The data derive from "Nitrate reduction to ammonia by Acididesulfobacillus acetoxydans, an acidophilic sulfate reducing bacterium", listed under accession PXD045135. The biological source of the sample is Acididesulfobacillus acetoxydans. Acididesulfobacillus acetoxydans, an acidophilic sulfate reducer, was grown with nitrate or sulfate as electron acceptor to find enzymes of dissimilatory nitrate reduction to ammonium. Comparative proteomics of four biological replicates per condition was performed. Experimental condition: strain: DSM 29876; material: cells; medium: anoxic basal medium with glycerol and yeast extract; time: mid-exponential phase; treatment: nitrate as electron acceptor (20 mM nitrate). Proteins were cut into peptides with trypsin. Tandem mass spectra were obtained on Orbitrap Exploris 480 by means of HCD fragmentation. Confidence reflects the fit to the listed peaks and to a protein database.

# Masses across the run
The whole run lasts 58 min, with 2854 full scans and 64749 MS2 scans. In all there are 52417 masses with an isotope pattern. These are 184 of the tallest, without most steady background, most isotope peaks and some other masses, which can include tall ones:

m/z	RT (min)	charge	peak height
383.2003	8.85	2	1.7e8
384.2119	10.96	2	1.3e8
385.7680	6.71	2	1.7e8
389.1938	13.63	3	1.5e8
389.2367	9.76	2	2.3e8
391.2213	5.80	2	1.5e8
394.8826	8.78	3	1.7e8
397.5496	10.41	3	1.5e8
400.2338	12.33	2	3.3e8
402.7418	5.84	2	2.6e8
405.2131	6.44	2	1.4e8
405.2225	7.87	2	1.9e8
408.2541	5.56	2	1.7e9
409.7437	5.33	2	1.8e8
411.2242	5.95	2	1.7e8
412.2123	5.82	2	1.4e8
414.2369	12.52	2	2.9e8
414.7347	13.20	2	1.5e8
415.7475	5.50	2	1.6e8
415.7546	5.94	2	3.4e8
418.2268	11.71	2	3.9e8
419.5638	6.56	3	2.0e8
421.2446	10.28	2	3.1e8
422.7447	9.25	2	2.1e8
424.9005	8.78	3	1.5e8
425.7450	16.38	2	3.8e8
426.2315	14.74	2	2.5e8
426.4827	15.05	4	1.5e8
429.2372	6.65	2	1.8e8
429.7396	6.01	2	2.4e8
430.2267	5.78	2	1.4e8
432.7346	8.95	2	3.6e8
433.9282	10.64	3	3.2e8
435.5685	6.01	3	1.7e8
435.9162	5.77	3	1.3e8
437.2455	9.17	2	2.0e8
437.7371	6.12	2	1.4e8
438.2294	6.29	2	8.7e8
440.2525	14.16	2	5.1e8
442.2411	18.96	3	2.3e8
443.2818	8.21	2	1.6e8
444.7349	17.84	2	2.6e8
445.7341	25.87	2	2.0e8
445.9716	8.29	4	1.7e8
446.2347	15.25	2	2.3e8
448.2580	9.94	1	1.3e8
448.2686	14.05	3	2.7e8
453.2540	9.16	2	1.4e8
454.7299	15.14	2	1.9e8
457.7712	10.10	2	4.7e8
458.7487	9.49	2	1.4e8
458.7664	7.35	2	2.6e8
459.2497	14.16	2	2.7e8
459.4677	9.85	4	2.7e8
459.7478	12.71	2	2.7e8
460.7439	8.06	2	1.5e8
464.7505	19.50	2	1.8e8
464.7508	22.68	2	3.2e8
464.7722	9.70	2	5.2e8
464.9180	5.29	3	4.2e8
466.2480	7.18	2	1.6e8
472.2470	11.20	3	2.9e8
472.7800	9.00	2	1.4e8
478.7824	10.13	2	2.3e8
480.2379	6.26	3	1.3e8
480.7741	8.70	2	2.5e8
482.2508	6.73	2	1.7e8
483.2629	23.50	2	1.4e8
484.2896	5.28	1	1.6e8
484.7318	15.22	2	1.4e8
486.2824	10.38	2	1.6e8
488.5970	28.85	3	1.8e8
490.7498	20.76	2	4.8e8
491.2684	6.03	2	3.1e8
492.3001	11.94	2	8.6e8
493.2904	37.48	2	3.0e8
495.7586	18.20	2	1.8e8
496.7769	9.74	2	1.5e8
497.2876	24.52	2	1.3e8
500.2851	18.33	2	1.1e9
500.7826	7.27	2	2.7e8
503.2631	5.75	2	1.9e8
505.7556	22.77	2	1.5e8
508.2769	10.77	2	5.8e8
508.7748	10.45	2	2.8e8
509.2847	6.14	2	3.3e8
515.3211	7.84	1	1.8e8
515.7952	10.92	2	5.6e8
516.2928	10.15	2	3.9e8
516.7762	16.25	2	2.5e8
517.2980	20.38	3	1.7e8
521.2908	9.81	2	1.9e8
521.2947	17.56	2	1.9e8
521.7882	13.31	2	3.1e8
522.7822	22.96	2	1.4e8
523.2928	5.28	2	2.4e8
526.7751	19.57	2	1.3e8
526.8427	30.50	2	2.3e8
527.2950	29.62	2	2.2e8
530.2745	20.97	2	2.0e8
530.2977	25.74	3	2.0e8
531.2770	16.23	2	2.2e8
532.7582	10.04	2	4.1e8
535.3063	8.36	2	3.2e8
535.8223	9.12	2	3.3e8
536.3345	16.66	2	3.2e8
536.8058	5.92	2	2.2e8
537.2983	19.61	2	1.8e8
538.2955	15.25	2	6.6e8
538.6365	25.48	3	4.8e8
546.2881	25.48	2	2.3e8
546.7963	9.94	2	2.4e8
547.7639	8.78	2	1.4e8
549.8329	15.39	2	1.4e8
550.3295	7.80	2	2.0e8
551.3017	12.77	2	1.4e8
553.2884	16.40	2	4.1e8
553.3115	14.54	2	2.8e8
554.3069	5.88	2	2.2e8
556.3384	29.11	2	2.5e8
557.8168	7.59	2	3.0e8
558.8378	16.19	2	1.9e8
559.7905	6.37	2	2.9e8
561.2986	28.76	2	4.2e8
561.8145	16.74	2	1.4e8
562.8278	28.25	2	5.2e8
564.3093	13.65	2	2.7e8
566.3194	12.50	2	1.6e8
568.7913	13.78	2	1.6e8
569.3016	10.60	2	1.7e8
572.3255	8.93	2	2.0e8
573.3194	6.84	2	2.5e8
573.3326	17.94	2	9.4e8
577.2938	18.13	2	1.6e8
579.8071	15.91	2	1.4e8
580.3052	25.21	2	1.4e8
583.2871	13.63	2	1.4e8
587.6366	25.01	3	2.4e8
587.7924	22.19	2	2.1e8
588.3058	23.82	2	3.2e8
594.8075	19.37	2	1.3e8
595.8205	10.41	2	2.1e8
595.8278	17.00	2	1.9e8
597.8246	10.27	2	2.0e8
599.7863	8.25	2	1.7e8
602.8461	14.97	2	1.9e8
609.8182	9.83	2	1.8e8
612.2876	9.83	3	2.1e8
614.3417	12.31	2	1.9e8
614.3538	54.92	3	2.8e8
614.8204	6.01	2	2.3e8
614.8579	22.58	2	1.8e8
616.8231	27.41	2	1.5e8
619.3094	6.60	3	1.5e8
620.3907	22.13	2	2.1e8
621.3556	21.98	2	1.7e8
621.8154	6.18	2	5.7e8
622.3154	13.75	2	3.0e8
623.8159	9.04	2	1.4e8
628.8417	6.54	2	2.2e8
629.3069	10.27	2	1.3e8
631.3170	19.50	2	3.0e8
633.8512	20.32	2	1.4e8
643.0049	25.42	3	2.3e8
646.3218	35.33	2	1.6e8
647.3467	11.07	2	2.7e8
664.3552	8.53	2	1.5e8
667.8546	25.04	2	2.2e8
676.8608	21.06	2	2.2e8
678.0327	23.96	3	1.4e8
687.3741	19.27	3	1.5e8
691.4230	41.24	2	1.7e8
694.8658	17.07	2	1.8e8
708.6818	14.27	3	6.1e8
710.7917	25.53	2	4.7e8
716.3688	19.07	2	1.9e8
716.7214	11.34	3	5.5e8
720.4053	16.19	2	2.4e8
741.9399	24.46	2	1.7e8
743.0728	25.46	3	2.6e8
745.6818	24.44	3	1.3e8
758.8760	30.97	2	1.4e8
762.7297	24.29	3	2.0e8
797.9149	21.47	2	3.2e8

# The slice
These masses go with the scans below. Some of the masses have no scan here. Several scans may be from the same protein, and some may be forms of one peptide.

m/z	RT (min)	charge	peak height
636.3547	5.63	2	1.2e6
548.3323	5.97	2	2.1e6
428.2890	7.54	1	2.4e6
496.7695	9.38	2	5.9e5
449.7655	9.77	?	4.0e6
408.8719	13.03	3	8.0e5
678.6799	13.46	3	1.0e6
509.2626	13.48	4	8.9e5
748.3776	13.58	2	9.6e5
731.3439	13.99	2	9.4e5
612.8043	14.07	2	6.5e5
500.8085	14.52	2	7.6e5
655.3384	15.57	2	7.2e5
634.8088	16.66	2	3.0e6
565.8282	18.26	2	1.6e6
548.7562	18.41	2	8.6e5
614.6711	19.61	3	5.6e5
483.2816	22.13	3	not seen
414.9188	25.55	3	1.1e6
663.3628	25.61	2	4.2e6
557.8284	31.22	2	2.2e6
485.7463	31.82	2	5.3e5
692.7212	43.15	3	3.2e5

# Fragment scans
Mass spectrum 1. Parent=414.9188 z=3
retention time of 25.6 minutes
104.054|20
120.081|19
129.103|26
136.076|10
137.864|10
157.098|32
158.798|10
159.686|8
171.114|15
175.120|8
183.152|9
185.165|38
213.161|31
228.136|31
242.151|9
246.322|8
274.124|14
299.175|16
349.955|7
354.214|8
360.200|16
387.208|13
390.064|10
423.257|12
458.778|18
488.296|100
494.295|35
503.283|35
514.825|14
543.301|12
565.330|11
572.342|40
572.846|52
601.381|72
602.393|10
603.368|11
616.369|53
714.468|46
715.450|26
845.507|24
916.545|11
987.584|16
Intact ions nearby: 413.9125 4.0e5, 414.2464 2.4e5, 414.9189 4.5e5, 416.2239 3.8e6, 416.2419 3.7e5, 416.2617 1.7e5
Candidate peptides:
- VGVAAMLLGAGRK (high)
Source protein: Pyrimidine-nucleoside phosphorylase (DEACI_1291, A0A8S0W2D9)
Peak identities: 104.054 [imm M]; 129.103 [a2]; 157.098 [b2]; 171.114 [int(VA)]; 228.136 [int(GVA)]; 242.151 [int(VAA)]; 274.124 [int(AAM)]; 299.175 [int(GVAA)]; 387.208 [int(AAML)]; 423.257 [y8^2+]; 458.778 [y9^2+]; 488.296 [y5]; 494.295 [y10^2+]; 572.342 [y12^2+]; 572.846 [y12^2+ isotope]; 601.381 [y6]; 714.468 [y7]; 845.507 [y8]; 916.545 [y9]; 987.584 [y10]

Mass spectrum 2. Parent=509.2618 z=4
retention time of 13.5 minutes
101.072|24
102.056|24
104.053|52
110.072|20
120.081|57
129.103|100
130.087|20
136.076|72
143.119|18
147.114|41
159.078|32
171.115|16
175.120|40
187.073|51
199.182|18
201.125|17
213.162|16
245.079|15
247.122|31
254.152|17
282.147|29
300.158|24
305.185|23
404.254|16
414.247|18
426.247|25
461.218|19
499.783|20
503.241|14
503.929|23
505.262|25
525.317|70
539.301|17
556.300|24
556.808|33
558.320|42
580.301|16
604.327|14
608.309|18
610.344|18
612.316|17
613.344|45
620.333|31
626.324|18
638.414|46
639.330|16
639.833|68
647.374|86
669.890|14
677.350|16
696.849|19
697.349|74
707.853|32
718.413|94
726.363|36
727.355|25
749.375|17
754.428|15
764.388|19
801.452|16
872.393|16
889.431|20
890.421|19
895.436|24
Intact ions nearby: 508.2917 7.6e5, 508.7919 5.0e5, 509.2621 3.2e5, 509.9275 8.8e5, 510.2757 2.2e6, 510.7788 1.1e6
Candidate peptides:
- QISKGEISQFDENPDAKK (low)
Source protein: Penicillin binding protein transpeptidase domain (DEACI_0057, A0A8S0Y1E3), if the peptide is right
Peak identities: 101.072 [a1]; 102.056 [imm E]; 120.081 [imm F]; 129.103 [y1-H2O]; 130.087 [y1-NH3]; 147.114 [y1]; 558.320 [y5]; 608.309 [b11-H2O^2+]; 626.324 [b6-NH3]

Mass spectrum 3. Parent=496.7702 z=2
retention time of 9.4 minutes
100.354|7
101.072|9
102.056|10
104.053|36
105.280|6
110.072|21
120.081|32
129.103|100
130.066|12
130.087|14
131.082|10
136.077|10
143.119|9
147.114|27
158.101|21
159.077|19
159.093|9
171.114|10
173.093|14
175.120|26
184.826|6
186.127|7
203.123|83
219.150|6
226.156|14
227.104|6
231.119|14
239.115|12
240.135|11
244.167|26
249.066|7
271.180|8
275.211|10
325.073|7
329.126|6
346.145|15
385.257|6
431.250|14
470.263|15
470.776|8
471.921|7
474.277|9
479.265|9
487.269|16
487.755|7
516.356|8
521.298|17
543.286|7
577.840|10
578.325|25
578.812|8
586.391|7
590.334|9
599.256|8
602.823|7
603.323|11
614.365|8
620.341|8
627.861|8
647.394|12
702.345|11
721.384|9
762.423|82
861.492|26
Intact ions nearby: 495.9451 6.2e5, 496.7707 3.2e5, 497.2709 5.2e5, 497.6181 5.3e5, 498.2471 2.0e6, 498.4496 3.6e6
Candidate peptides:
- MVDMIQKK (high)
Source protein: Pyrimidine-nucleoside phosphorylase (DEACI_1291, A0A8S0W2D9)
Peak identities: 101.072 [imm Q]; 104.053 [imm M]; 129.103 [y1-H2O]; 130.087 [y1-NH3]; 147.114 [y1]; 203.123 [a2]; 231.119 [b2]; 275.211 [y2]; 346.145 [b3]; 385.257 [y3-H2O]; 431.250 [y7^2+]; 516.356 [y4]; 647.394 [y5]; 762.423 [y6]; 861.492 [y7]

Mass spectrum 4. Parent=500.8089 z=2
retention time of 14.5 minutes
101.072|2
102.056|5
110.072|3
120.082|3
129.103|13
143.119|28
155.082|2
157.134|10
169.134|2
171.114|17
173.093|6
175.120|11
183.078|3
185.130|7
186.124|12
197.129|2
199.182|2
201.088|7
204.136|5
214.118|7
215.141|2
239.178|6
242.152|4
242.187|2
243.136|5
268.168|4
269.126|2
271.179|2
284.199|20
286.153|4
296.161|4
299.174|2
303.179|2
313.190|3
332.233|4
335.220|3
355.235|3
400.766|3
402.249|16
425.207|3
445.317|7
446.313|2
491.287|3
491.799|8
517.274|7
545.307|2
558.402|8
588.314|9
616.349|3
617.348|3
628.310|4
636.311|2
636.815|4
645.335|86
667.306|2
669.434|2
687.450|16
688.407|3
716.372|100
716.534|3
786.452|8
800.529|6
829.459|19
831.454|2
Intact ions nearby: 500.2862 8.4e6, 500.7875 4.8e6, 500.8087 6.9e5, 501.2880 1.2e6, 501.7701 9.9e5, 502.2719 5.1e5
Candidate peptides:
- EAIEILKGK (high)
Source protein: Pyrimidine-nucleoside phosphorylase (DEACI_1291, A0A8S0W2D9)
Peak identities: 102.056 [a1]; 129.103 [y1-H2O]; 173.093 [a2]; 183.078 [b2-H2O]; 186.124 [y2-H2O]; 201.088 [b2]; 204.136 [y2]; 296.161 [b3-H2O]; 332.233 [y3]; 335.220 [y6-H2O^2+]; 400.766 [y7^2+]; 425.207 [b4-H2O]; 445.317 [y4]; 491.799 [prec-H2O^2+]; 558.402 [y5]; 669.434 [y6-H2O]; 687.450 [y6]; 800.529 [y7]
Another precursor seems to contribute: GLIAGADVQR, charge 2, m/z 500.29; its peaks: 171.114 [b2]; 175.120 [y1]; 284.199 [b3]; 303.179 [y2]; 355.235 [b4]; 402.249 [y3]; 517.274 [y4]; 588.314 [y5]; 645.335 [y6]; 716.372 [y7]; 829.459 [y8]

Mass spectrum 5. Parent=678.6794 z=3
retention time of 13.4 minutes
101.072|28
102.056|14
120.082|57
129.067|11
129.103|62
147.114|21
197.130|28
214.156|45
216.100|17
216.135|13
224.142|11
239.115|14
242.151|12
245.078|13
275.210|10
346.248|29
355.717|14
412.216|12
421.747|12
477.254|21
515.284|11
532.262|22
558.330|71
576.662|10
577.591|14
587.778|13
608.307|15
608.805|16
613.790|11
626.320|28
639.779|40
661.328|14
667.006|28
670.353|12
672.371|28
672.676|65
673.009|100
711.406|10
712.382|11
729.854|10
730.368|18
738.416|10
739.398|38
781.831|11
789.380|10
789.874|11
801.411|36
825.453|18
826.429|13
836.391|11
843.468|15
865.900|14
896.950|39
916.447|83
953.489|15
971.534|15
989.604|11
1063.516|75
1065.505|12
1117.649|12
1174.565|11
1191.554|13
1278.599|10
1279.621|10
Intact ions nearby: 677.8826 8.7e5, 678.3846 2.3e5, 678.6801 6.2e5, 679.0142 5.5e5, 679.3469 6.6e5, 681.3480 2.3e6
Candidate peptides:
- QISKGEISQFDENPDAKK (high)
Source protein: Penicillin binding protein transpeptidase domain (DEACI_0057, A0A8S0Y1E3)
Peak identities: 101.072 [a1]; 102.056 [imm E]; 120.082 [imm F]; 129.103 [y1-H2O]; 147.114 [y1]; 214.156 [a2]; 216.100 [int(SQ)]; 216.135 [int(SK)]; 224.142 [b2-H2O]; 242.151 [b2]; 245.078 [int(DE)]; 275.210 [y2]; 346.248 [y3]; 477.254 [b9-H2O^2+]; 532.262 [y9^2+]; 558.330 [y5]; 587.778 [y10-NH3^2+]; 608.307 [b11-H2O^2+]; 608.805 [b11-NH3^2+]; 626.320 [b6-NH3]; 672.371 [y6]; 672.676 [prec-H2O^3+]; 673.009 [prec-NH3^3+]; 729.854 [b13-H2O^2+]; 738.416 [b7-H2O]; 739.398 [b7-NH3]; 789.380 [y14^2+]; 801.411 [y7]; 825.453 [b8-H2O]; 826.429 [b8-NH3]; 836.391 [b15-NH3^2+]; 843.468 [b8]; 896.950 [y16^2+]; 916.447 [y8]; 953.489 [y17^2+]; 971.534 [b9]; 1063.516 [y9]; 1174.565 [y10-NH3]; 1191.554 [y10]; 1278.599 [y11]

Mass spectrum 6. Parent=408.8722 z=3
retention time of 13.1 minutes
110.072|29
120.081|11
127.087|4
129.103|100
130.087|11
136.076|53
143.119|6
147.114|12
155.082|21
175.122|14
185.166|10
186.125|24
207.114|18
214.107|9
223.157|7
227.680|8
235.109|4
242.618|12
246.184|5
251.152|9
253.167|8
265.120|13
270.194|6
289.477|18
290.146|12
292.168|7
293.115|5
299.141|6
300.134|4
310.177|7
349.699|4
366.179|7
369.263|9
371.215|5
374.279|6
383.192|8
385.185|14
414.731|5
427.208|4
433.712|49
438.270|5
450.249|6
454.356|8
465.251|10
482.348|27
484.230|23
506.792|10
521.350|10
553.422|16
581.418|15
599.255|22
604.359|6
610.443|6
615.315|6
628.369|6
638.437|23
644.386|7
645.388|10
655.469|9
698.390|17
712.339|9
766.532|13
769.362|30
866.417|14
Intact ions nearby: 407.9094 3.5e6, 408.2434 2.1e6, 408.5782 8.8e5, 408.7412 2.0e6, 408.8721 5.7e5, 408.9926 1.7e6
Candidate peptides:
- AYYEPYYKK (fairly high)
Source protein: Penicillin binding protein transpeptidase domain (DEACI_0057, A0A8S0Y1E3)
Peak identities: 129.103 [y1-H2O]; 130.087 [y1-NH3]; 136.076 [imm Y]; 147.114 [y1]; 207.114 [a2]; 235.109 [b2]; 349.699 [y5^2+]; 438.270 [y3]; 698.390 [y5]
Another precursor seems to contribute: IRVLVGKPGLDGHDR, charge 4, m/z 408.74; its peaks: 270.194 [b2]; 290.146 [y2]; 369.263 [b3]; 427.208 [y3]; 482.348 [b4]; 484.230 [y4]; 581.418 [b5]; 599.255 [y5]; 638.437 [b6]; 712.339 [y6]; 766.532 [b7]; 769.362 [y7]; 866.417 [y8]

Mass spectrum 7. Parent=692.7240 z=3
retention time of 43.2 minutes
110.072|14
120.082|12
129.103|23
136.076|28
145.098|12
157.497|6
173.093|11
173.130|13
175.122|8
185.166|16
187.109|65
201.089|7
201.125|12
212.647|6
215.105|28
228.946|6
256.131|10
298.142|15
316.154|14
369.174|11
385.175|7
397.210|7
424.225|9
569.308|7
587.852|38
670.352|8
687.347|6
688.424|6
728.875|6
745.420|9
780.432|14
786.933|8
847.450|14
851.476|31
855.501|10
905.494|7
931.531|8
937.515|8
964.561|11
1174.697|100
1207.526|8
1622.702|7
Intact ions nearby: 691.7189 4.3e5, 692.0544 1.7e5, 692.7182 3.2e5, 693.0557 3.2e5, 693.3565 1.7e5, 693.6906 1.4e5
Candidate peptides:
- DVTATVDSIPLIASSIMSKK (fairly high)
Source protein: Pyrimidine-nucleoside phosphorylase (DEACI_1291, A0A8S0W2D9)
Peak identities: 129.103 [y1-H2O]; 145.098 [int(TA-CO)]; 173.093 [int(TA)]; 173.130 [int(VT-CO)]; 187.109 [a2]; 201.125 [int(VT)]; 215.105 [b2]; 298.142 [b3-H2O]; 316.154 [b3]; 587.852 [y11^2+]; 745.420 [y14^2+]; 780.432 [y7]; 851.476 [y8]; 931.531 [y18^2+]; 964.561 [y9]; 1174.697 [y11]

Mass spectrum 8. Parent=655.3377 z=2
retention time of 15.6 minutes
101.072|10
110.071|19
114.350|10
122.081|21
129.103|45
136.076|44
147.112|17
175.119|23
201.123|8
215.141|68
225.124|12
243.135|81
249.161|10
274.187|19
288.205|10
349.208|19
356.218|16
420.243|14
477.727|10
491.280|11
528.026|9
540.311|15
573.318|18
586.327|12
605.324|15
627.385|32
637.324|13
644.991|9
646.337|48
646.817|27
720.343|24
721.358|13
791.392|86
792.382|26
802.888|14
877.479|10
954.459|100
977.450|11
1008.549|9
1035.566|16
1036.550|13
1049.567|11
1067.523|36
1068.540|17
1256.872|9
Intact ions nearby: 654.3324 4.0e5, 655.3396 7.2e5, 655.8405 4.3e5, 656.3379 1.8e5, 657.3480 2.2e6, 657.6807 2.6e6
Candidate peptides:
- ELIYADNAATTK (high)
Source protein: cysteine desulfurase (DEACI_0026, A0A8S0X786)
Peak identities: 129.103 [y1-H2O]; 136.076 [imm Y]; 147.112 [y1]; 215.141 [a2]; 225.124 [b2-H2O]; 243.135 [b2]; 349.208 [y3]; 356.218 [b3]; 420.243 [y4]; 477.727 [y9^2+]; 491.280 [y5]; 605.324 [y6]; 646.337 [prec-H2O^2+]; 646.817 [prec-NH3^2+]; 720.343 [y7]; 791.392 [y8]; 954.459 [y9]; 1067.523 [y10]

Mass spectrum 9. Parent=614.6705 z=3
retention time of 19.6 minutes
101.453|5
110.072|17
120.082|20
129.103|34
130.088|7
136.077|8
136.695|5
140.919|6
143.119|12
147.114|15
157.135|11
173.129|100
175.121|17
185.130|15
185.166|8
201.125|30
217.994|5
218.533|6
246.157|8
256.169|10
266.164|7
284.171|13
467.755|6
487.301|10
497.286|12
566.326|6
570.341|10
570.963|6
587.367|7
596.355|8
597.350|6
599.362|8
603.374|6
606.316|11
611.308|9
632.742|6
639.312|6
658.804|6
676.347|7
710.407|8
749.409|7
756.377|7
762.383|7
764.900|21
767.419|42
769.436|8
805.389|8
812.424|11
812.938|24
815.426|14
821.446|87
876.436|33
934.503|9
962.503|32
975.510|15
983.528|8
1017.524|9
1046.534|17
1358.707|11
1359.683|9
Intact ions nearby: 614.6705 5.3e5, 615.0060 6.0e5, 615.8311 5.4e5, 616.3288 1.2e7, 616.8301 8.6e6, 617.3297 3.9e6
Candidate peptides:
- TVLSREEFIGNVNVHK (high)
Source protein: Pyrimidine-nucleoside phosphorylase (DEACI_1291, A0A8S0W2D9)
Peak identities: 110.072 [imm H]; 120.082 [imm F]; 129.103 [y1-H2O]; 130.088 [y1-NH3]; 147.114 [y1]; 173.129 [a2]; 201.125 [b2]; 266.164 [y2-H2O]; 284.171 [y2]; 497.286 [y4]; 596.355 [y5]; 710.407 [y6]; 756.377 [y13-NH3^2+]; 764.900 [y13^2+]; 767.419 [y7]; 812.938 [y14-NH3^2+]; 815.426 [b7]; 821.446 [y14^2+]; 934.503 [a8]; 962.503 [b8]

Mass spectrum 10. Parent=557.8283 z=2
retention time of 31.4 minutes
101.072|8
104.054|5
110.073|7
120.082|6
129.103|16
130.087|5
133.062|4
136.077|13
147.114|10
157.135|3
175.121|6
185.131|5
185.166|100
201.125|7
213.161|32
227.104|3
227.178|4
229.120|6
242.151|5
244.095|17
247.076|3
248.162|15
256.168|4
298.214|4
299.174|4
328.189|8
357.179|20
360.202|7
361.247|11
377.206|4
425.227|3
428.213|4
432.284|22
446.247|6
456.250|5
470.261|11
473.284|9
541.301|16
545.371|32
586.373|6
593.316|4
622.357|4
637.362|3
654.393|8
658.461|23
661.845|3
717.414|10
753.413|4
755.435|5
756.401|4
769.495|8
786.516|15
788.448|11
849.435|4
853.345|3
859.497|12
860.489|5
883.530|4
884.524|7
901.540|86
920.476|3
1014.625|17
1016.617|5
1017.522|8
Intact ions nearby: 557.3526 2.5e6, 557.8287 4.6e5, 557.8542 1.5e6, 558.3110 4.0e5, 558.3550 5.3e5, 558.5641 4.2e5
Compared with scan 1, this peptide measures about 128.09 Da lighter. Moved by the same mass: that scan's y5 to 360.202 (y4 here), y6 to 473.284 (y5 here), y7 to 586.373 (y6 here), y8 to 717.414 (y7 here), y9 to 788.448 (y8 here).
Candidate peptides:
- VGVAAMLLGAGR (fairly high)
Source protein: Pyrimidine-nucleoside phosphorylase (DEACI_1291, A0A8S0W2D9)
Peak identities: 104.054 [imm M]; 129.103 [a2]; 175.121 [y1]; 256.168 [b3]; 360.202 [y4]; 473.284 [y5]; 586.373 [y6]; 717.414 [y7]; 788.448 [y8]; 859.497 [y9]
Another precursor seems to contribute: VLDQILALTK, charge 2, m/z 557.35; its peaks: 147.114 [y1]; 213.161 [b2]; 248.162 [y2]; 328.189 [b3]; 361.247 [y3]; 432.284 [y4]; 456.250 [b4]; 545.371 [y5]; 786.516 [y7]; 901.540 [y8]; 1014.625 [y9]

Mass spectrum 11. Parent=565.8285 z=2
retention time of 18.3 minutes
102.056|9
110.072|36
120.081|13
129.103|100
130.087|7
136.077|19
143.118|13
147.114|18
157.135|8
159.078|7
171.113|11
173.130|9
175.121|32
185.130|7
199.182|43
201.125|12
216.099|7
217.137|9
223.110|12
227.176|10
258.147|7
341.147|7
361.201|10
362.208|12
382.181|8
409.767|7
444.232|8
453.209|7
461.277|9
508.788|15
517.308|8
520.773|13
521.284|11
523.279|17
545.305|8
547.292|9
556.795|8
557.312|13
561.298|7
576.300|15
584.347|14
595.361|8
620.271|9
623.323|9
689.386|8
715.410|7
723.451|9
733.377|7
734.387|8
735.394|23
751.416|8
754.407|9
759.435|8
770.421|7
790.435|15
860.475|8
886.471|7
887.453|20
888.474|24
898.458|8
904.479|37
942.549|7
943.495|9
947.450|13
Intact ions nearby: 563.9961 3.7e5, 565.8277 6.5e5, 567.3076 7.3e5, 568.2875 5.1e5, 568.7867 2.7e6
Candidate peptides:
- LLNTLDVSQK (high)
Source protein: Penicillin binding protein transpeptidase domain (DEACI_0057, A0A8S0Y1E3)
Peak identities: 129.103 [y1-H2O]; 130.087 [y1-NH3]; 147.114 [y1]; 199.182 [a2]; 227.176 [b2]; 258.147 [y2-NH3]; 362.208 [y3]; 444.232 [y8-NH3^2+]; 461.277 [y4]; 557.312 [prec-NH3^2+]; 576.300 [y5]; 689.386 [y6]; 790.435 [y7]; 886.471 [y8-H2O]; 887.453 [y8-NH3]; 904.479 [y8]

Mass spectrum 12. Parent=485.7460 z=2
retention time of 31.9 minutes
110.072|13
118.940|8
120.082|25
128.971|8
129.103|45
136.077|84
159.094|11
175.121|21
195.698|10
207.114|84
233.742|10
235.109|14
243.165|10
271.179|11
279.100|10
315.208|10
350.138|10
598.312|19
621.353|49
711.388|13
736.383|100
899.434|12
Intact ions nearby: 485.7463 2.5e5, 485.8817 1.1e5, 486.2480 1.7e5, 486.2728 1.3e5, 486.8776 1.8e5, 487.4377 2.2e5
Candidate peptides:
- AYDFWLR (high)
Source protein: Penicillin binding protein transpeptidase domain (DEACI_0057, A0A8S0Y1E3)
Peak identities: 120.082 [imm F]; 136.077 [imm Y]; 159.094 [imm W]; 175.121 [y1]; 207.114 [a2]; 235.109 [b2]; 271.179 [y2-NH3]; 279.100 [int(YD)]; 350.138 [b3]; 621.353 [y4]; 736.383 [y5]; 899.434 [y6]

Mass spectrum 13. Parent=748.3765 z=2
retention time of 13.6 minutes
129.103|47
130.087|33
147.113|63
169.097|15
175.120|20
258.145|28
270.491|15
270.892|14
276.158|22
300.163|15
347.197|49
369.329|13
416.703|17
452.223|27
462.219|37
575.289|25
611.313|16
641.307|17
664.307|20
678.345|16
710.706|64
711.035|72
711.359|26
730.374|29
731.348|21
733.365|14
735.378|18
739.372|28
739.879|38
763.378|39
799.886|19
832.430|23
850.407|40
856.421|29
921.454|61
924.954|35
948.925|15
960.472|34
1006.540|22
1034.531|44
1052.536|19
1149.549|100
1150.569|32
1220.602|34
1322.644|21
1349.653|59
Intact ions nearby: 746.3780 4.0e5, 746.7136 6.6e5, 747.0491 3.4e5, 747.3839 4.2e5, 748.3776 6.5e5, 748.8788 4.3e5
Candidate peptides:
- ARESGYVSAIDAEK (high)
Source protein: Pyrimidine-nucleoside phosphorylase (DEACI_1291, A0A8S0W2D9)
Peak identities: 129.103 [y1-H2O]; 130.087 [y1-NH3]; 147.113 [y1]; 258.145 [y2-H2O]; 276.158 [y2]; 347.197 [y3]; 416.703 [b8-H2O^2+]; 452.223 [b9-H2O^2+]; 462.219 [y4]; 575.289 [b11^2+]; 664.307 [b6]; 733.365 [y7]; 735.378 [a7]; 739.372 [prec-H2O^2+]; 739.879 [prec-H2O^2+ isotope]; 763.378 [b7]; 832.430 [y8]; 850.407 [b8]; 921.454 [b9]; 1006.540 [a10]; 1034.531 [b10]; 1052.536 [y10]; 1149.549 [b11]; 1220.602 [b12]; 1349.653 [b13]

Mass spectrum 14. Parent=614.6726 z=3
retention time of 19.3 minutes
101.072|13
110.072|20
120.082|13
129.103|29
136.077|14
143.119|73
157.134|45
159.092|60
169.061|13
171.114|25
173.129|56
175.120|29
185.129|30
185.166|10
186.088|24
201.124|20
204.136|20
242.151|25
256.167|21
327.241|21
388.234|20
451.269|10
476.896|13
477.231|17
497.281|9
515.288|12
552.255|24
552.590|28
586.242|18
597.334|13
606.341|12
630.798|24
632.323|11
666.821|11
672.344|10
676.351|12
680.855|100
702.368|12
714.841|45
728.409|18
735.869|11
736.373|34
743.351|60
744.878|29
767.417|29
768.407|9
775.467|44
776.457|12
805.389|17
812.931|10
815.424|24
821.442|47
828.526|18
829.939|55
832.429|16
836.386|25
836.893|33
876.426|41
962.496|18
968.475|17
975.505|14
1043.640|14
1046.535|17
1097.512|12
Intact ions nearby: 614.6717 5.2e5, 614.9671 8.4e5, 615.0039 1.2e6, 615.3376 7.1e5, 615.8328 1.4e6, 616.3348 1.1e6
The same precursor as scan 9 and at about the same time. Recurring here: scan 9's b2, b7, b8, y4, y7 and y14^2+.
Candidate peptides:
- TVLSREEFIGNVNVHK (fairly high)
Source protein: Pyrimidine-nucleoside phosphorylase (DEACI_1291, A0A8S0W2D9)
Peak identities: 110.072 [imm H]; 120.082 [imm F]; 129.103 [y1-H2O]; 173.129 [a2]; 201.124 [b2]; 497.281 [y4]; 767.417 [y7]; 812.931 [y14-NH3^2+]; 815.424 [b7]; 821.442 [y14^2+]; 962.496 [b8]
Another precursor seems to contribute: AVWGPAYEHENHYLR, charge 3, m/z 614.63; its peaks: 171.114 [b2]; 175.120 [y1]; 451.269 [y3]; 702.368 [y5]; 968.475 [y7]; 1097.512 [y8]

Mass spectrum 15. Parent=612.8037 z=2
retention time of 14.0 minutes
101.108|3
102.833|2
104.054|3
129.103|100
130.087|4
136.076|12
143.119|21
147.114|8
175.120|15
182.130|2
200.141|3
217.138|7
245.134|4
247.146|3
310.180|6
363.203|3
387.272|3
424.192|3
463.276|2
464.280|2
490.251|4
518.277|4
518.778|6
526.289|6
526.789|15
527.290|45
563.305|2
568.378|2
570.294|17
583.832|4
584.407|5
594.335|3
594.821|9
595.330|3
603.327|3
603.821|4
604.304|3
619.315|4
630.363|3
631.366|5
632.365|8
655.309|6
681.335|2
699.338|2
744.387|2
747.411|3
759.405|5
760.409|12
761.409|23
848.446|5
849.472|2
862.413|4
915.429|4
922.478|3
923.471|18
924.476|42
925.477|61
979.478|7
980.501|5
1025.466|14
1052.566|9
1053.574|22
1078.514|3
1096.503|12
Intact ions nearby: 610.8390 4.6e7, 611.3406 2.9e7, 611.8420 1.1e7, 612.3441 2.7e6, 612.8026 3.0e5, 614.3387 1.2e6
Candidate peptides:
- KAYYEPYYK (high)
Source protein: Penicillin binding protein transpeptidase domain (DEACI_0057, A0A8S0Y1E3)
Peak identities: 101.108 [a1]; 129.103 [y1-H2O]; 130.087 [y1-NH3]; 136.076 [imm Y]; 147.114 [y1]; 182.130 [b2-H2O]; 200.141 [b2]; 310.180 [y2]; 363.203 [b3]; 570.294 [y4]; 655.309 [b5]; 681.335 [y5-H2O]; 699.338 [y5]; 915.429 [b7]; 1025.466 [y7]; 1096.503 [y8]

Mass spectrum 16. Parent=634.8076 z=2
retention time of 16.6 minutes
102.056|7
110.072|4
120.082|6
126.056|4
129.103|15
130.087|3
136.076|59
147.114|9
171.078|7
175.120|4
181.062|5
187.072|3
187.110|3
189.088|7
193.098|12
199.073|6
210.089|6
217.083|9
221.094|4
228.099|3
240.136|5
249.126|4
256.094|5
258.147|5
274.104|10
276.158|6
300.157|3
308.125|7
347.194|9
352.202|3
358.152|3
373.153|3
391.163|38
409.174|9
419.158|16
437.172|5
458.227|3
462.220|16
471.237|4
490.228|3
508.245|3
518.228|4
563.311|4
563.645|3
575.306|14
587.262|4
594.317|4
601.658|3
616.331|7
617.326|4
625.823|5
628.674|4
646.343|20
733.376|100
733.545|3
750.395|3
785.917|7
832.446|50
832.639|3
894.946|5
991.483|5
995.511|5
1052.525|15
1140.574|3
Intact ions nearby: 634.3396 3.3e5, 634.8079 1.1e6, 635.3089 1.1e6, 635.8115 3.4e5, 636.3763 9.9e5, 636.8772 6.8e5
Against scan 13, this peptide measures about 227.14 Da lighter. The peaks in common include that scan's y1, y2, y3, y4, y7, y8 and y10. Moved by the same mass: that scan's b6 to 437.172 (b4 here).
Candidate peptides:
- ESGYVSAIDAEK (high)
Source protein: Pyrimidine-nucleoside phosphorylase (DEACI_1291, A0A8S0W2D9)
Peak identities: 102.056 [a1]; 129.103 [y1-H2O]; 130.087 [y1-NH3]; 136.076 [imm Y]; 147.114 [y1]; 187.072 [int(DA)]; 187.110 [int(VS)]; 189.088 [a2]; 193.098 [int(GY-CO)]; 199.073 [b2-H2O]; 217.083 [b2]; 221.094 [int(GY)]; 256.094 [b3-H2O]; 258.147 [y2-H2O]; 274.104 [b3]; 276.158 [y2]; 300.157 [int(AID)]; 308.125 [int(SGY)]; 347.194 [y3]; 409.174 [a4]; 419.158 [b4-H2O]; 437.172 [b4]; 462.220 [y4]; 518.228 [b5-H2O]; 575.306 [y5]; 646.343 [y6]; 733.376 [y7]; 832.446 [y8]; 995.511 [y9]; 1052.525 [y10]

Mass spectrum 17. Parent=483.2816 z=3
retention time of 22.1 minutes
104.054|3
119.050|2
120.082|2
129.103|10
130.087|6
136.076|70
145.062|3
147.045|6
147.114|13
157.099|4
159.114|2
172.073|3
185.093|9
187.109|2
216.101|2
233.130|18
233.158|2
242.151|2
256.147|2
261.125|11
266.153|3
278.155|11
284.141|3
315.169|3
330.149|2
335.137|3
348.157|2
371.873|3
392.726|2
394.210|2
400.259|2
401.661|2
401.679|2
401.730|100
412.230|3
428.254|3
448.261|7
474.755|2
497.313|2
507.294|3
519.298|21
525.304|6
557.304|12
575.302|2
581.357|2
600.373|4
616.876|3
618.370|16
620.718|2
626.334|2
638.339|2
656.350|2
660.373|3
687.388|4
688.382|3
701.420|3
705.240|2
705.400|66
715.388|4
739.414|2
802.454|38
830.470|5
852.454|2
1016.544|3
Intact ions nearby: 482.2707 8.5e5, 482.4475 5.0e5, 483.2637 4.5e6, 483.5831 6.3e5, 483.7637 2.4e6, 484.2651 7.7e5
Candidate peptides:
- SGAAIEKFKELVR (low)
- ENVRAFLRTAAAK via the M+1 peak (very low)
The evidence is split between these peptides.
Source protein: Pyrimidine-nucleoside phosphorylase (DEACI_1291, A0A8S0W2D9), if the peptide is right
Peak identities (best match): 120.082 [imm F]; 145.062 [b2]; 216.101 [b3]; 394.210 [b8-NH3^2+]; 581.357 [y9^2+]; 616.876 [y10^2+]
Another precursor seems to contribute: YPSVAGIMK, charge 2, m/z 483.26; its peaks: 147.114 [y1]; 261.125 [b2]; 278.155 [y2]; 348.157 [b3]; 448.261 [y4]; 519.298 [y5]; 705.400 [y7]; 802.454 [y8]

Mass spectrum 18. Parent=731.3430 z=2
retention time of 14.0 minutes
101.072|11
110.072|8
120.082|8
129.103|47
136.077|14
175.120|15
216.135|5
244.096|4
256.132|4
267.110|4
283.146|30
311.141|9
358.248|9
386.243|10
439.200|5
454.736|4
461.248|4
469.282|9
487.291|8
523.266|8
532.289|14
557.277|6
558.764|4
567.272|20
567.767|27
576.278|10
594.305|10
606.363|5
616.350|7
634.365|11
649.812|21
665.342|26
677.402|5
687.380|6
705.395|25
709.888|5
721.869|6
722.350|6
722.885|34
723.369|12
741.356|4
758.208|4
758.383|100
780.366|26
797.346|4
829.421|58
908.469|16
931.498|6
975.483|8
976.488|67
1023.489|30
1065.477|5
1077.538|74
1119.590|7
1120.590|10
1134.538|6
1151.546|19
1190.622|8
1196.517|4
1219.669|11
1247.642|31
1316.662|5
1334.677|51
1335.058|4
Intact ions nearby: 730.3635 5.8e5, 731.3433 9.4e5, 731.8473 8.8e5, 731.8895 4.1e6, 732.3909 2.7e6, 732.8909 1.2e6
Candidate peptides:
- YFQDKDAASFNR (high)
Source protein: Penicillin binding protein transpeptidase domain (DEACI_0057, A0A8S0Y1E3)
Peak identities: 101.072 [imm Q]; 120.082 [imm F]; 136.077 [imm Y]; 175.120 [y1]; 283.146 [a2]; 311.141 [b2]; 439.200 [b3]; 454.736 [y8^2+]; 523.266 [y4]; 567.272 [y10-H2O^2+]; 567.767 [y10-NH3^2+]; 576.278 [y10^2+]; 594.305 [y5]; 649.812 [y11^2+]; 665.342 [y6]; 722.350 [prec-H2O^2+]; 780.366 [y7]; 797.346 [b6]; 908.469 [y8]; 1023.489 [y9]; 1134.538 [y10-NH3]; 1151.546 [y10]
Another precursor seems to contribute: KSGLTFAPEAGTQR, charge 2, m/z 731.89; its peaks: 216.135 [b2]; 386.243 [b4]; 461.248 [y4]; 487.291 [b5]; 532.289 [y5]; 705.395 [b7]; 758.383 [y7]; 829.421 [y8]; 931.498 [b9]; 976.488 [y9]; 1077.538 [y10]; 1190.622 [y11]; 1247.642 [y12]; 1334.677 [y13]

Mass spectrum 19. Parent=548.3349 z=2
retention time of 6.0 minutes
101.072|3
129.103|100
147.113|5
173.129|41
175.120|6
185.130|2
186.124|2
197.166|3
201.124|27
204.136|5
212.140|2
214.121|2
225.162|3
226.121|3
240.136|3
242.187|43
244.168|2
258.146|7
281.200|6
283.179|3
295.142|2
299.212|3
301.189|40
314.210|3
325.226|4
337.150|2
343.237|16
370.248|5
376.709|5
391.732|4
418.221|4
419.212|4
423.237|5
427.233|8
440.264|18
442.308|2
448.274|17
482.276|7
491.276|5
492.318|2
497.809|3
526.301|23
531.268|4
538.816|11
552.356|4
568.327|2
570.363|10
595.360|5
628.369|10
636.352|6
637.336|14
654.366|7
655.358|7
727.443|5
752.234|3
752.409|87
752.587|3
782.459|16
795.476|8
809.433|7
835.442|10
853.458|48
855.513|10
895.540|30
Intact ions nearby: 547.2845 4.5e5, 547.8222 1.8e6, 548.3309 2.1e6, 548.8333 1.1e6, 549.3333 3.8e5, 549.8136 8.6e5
Candidate peptides:
- TVLKQPQPGK (high)
Source protein: Penicillin binding protein transpeptidase domain (DEACI_0057, A0A8S0Y1E3)
Peak identities: 101.072 [imm Q]; 129.103 [y1-H2O]; 147.113 [y1]; 173.129 [a2]; 186.124 [y2-H2O]; 201.124 [b2]; 204.136 [y2]; 283.179 [y3-H2O]; 301.189 [y3]; 314.210 [b3]; 370.248 [int(LKQ)]; 391.732 [y7^2+]; 442.308 [b4]; 448.274 [y8^2+]; 482.276 [int(KQPQ)]; 497.809 [y9^2+]; 526.301 [y5]; 552.356 [b5-H2O]; 570.363 [b5]; 637.336 [y6-NH3]; 654.366 [y6]; 782.459 [y7]; 795.476 [b7]; 895.540 [y8]
Another precursor seems to contribute: LKTPSQPPAR, charge 2, m/z 547.82; its peaks: 175.120 [y1]; 242.187 [b2]; 343.237 [b3]; 440.264 [y4]; 568.327 [y5]; 655.358 [y6]; 752.409 [y7]; 853.458 [y8]

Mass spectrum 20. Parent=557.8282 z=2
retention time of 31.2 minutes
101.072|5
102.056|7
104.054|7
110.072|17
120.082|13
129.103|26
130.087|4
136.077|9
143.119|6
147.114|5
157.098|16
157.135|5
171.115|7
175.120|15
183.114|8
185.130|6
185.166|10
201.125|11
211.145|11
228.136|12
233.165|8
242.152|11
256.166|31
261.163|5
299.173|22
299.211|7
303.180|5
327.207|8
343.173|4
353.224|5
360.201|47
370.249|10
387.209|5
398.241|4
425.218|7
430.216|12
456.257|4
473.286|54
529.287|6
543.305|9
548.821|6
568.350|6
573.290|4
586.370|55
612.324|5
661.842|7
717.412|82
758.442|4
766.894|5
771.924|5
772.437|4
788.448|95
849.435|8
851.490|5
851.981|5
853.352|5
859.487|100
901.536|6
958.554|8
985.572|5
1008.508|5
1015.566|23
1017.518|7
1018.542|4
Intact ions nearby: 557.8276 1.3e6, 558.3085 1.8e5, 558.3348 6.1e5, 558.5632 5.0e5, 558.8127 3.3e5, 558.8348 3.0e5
The same precursor as scan 10 and at about the same time. The peaks in common include that scan's b3, y1, y4, y5, y6, y7, y8 and y9.
Candidate peptides:
- VGVAAMLLGAGR (high)
Source protein: Pyrimidine-nucleoside phosphorylase (DEACI_1291, A0A8S0W2D9)
Peak identities: 104.054 [imm M]; 129.103 [a2]; 143.119 [int(VA-CO)]; 157.098 [b2]; 171.115 [int(VA)]; 175.120 [y1]; 228.136 [int(GVA)]; 242.152 [int(VAA)]; 256.166 [b3]; 299.173 [int(GVAA)]; 299.211 [a4]; 303.180 [y3]; 327.207 [b4]; 343.173 [y4-NH3]; 360.201 [y4]; 370.249 [a5]; 387.209 [int(AAML)]; 398.241 [b5]; 456.257 [y5-NH3]; 473.286 [y5]; 529.287 [b6]; 548.821 [prec-H2O^2+]; 586.370 [y6]; 717.412 [y7]; 788.448 [y8]; 859.487 [y9]; 958.554 [y10]

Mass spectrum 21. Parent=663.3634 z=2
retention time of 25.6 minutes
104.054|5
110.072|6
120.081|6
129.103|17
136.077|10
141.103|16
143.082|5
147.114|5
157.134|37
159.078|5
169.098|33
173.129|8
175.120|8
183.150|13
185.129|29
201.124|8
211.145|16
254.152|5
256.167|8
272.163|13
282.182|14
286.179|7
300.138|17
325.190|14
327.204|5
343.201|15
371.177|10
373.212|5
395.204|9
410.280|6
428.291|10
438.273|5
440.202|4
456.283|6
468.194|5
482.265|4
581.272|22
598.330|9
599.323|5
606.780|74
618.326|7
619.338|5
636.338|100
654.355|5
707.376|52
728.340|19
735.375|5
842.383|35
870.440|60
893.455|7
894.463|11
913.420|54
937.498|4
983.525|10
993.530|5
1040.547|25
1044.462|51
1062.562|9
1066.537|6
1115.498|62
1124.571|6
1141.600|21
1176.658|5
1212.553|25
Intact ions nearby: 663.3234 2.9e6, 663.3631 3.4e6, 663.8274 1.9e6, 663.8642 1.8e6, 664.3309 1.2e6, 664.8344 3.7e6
Candidate peptides:
- ALTGLYAPGSTFK (high)
Source protein: Penicillin binding protein transpeptidase domain (DEACI_0057, A0A8S0Y1E3)
Peak identities: 120.081 [imm F]; 129.103 [y1-H2O]; 136.077 [imm Y]; 147.114 [y1]; 157.134 [a2]; 185.129 [b2]; 254.152 [int(LTG-H2O)]; 272.163 [int(LTG)]; 286.179 [b3]; 325.190 [b4-H2O]; 343.201 [b4]; 428.291 [a5]; 438.273 [b5-H2O]; 456.283 [b5]; 482.265 [y4]; 618.326 [y6-H2O]; 636.338 [y6]; 654.355 [prec-H2O^2+]; 707.376 [y7]; 870.440 [y8]; 983.525 [y9]; 1040.547 [y10]; 1124.571 [y11-NH3]; 1141.600 [y11]
Another precursor seems to contribute: IPAMANFGEGYR, charge 2, m/z 663.32; its peaks: 175.120 [y1]; 211.145 [b2]; 282.182 [b3]; 395.204 [y3]; 581.272 [y5]; 728.340 [y6]; 842.383 [y7]; 913.420 [y8]; 1044.462 [y9]; 1115.498 [y10]; 1212.553 [y11]

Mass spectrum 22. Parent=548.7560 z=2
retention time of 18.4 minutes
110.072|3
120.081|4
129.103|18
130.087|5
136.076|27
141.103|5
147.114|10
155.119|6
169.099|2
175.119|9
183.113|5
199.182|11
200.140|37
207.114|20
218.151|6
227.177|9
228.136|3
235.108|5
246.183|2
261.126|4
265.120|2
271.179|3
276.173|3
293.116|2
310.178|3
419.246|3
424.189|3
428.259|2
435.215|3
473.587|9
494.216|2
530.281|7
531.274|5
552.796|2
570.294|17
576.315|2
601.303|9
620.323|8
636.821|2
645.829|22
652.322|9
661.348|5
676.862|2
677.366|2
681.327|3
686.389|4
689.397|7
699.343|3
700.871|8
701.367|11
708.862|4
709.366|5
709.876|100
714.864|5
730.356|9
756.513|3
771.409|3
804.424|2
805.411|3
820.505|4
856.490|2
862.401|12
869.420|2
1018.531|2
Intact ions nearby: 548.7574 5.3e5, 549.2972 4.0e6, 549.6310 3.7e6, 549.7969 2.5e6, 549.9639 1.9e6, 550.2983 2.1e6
Compared with scan 15, the neutral mass is about 128.10 Da lighter. The peaks in common include that scan's y1, y2, y4 and y5. Moved by the same mass: scan 15's b3 to 235.108 (b2 here).
Candidate peptides:
- AYYEPYYK (high)
Source protein: Penicillin binding protein transpeptidase domain (DEACI_0057, A0A8S0Y1E3)
Peak identities: 129.103 [y1-H2O]; 130.087 [y1-NH3]; 136.076 [imm Y]; 147.114 [y1]; 207.114 [a2]; 235.108 [b2]; 310.178 [y2]; 424.189 [int(PYY)]; 570.294 [y4]; 681.327 [y5-H2O]; 699.343 [y5]; 862.401 [y6]

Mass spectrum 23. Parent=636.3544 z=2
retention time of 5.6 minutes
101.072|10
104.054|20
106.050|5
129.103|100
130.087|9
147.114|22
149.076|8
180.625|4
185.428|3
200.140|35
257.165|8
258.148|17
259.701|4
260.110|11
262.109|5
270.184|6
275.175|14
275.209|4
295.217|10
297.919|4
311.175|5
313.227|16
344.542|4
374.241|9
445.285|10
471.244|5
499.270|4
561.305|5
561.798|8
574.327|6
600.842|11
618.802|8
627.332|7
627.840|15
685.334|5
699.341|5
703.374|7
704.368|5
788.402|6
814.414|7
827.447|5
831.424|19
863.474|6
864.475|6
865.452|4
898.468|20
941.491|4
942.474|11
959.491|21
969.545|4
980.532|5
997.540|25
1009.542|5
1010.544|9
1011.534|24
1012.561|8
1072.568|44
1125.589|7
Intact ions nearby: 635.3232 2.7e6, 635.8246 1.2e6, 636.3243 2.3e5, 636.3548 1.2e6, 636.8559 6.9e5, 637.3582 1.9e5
Candidate peptides:
- AKLQQEEAVQK (high)
Source protein: Penicillin binding protein transpeptidase domain (DEACI_0057, A0A8S0Y1E3)
Peak identities: 101.072 [imm Q]; 129.103 [y1-H2O]; 130.087 [y1-NH3]; 147.114 [y1]; 200.140 [b2]; 257.165 [y2-H2O]; 258.148 [y2-NH3]; 275.175 [y2]; 295.217 [b3-H2O]; 313.227 [b3]; 374.241 [y3]; 445.285 [y4]; 471.244 [y8-H2O^2+]; 499.270 [b9^2+]; 574.327 [y5]; 600.842 [y10^2+]; 627.840 [prec-NH3^2+]; 703.374 [y6]; 814.414 [y7-NH3]; 827.447 [b7]; 831.424 [y7]; 898.468 [b8]; 941.491 [y8-H2O]; 942.474 [y8-NH3]; 959.491 [y8]; 969.545 [a9]; 980.532 [b9-NH3]; 997.540 [b9]; 1072.568 [y9]; 1125.589 [b10]

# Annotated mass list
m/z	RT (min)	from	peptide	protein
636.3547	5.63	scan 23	AKLQQEEAVQK	Penicillin binding protein transpeptidase domain (A0A8S0Y1E3)
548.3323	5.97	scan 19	TVLKQPQPGK	Penicillin binding protein transpeptidase domain (A0A8S0Y1E3)
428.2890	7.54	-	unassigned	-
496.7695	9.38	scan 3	MVDMIQKK	Pyrimidine-nucleoside phosphorylase (A0A8S0W2D9)
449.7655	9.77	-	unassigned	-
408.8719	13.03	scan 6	AYYEPYYKK	Penicillin binding protein transpeptidase domain (A0A8S0Y1E3)
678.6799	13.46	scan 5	QISKGEISQFDENPDAKK	Penicillin binding protein transpeptidase domain (A0A8S0Y1E3)
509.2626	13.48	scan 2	QISKGEISQFDENPDAKK (uncertain)	Penicillin binding protein transpeptidase domain (A0A8S0Y1E3), if the peptide is right
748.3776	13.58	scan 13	ARESGYVSAIDAEK	Pyrimidine-nucleoside phosphorylase (A0A8S0W2D9)
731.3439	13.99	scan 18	YFQDKDAASFNR	Penicillin binding protein transpeptidase domain (A0A8S0Y1E3)
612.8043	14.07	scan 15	KAYYEPYYK	Penicillin binding protein transpeptidase domain (A0A8S0Y1E3)
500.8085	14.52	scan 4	EAIEILKGK	Pyrimidine-nucleoside phosphorylase (A0A8S0W2D9)
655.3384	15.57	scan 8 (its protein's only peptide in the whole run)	ELIYADNAATTK	cysteine desulfurase (A0A8S0X786) (rests on one peptide)
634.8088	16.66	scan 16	ESGYVSAIDAEK	Pyrimidine-nucleoside phosphorylase (A0A8S0W2D9)
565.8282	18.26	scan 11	LLNTLDVSQK	Penicillin binding protein transpeptidase domain (A0A8S0Y1E3)
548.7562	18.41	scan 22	AYYEPYYK	Penicillin binding protein transpeptidase domain (A0A8S0Y1E3)
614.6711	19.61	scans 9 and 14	TVLSREEFIGNVNVHK	Pyrimidine-nucleoside phosphorylase (A0A8S0W2D9)
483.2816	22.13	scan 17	SGAAIEKFKELVR (only a guess)	Pyrimidine-nucleoside phosphorylase (A0A8S0W2D9), if the peptide is right
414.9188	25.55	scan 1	VGVAAMLLGAGRK	Pyrimidine-nucleoside phosphorylase (A0A8S0W2D9)
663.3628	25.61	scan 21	ALTGLYAPGSTFK	Penicillin binding protein transpeptidase domain (A0A8S0Y1E3)
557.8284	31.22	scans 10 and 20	VGVAAMLLGAGR	Pyrimidine-nucleoside phosphorylase (A0A8S0W2D9)
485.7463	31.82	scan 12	AYDFWLR	Penicillin binding protein transpeptidase domain (A0A8S0Y1E3)
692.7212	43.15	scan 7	DVTATVDSIPLIASSIMSKK	Pyrimidine-nucleoside phosphorylase (A0A8S0W2D9)

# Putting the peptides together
- Scans 1, 3, 4, 7, 9, 10, 13, 14, 16 and 20: 8 peptides of Pyrimidine-nucleoside phosphorylase (DEACI_1291, A0A8S0W2D9). These scans cover residues 3-10, 132-147, 169-188, 255-263 and 340-366 of its 433 residues. Scan 17 may belong here too.
- Scans 5, 6, 11, 12, 15, 18, 19, 21, 22 and 23: 10 peptides of Penicillin binding protein transpeptidase domain (DEACI_0057, A0A8S0Y1E3). These scans cover residues 188-205, 224-230, 250-259, 332-356, 464-473, 500-510 and 587-596 of its 691 residues. Scan 2 may belong here too.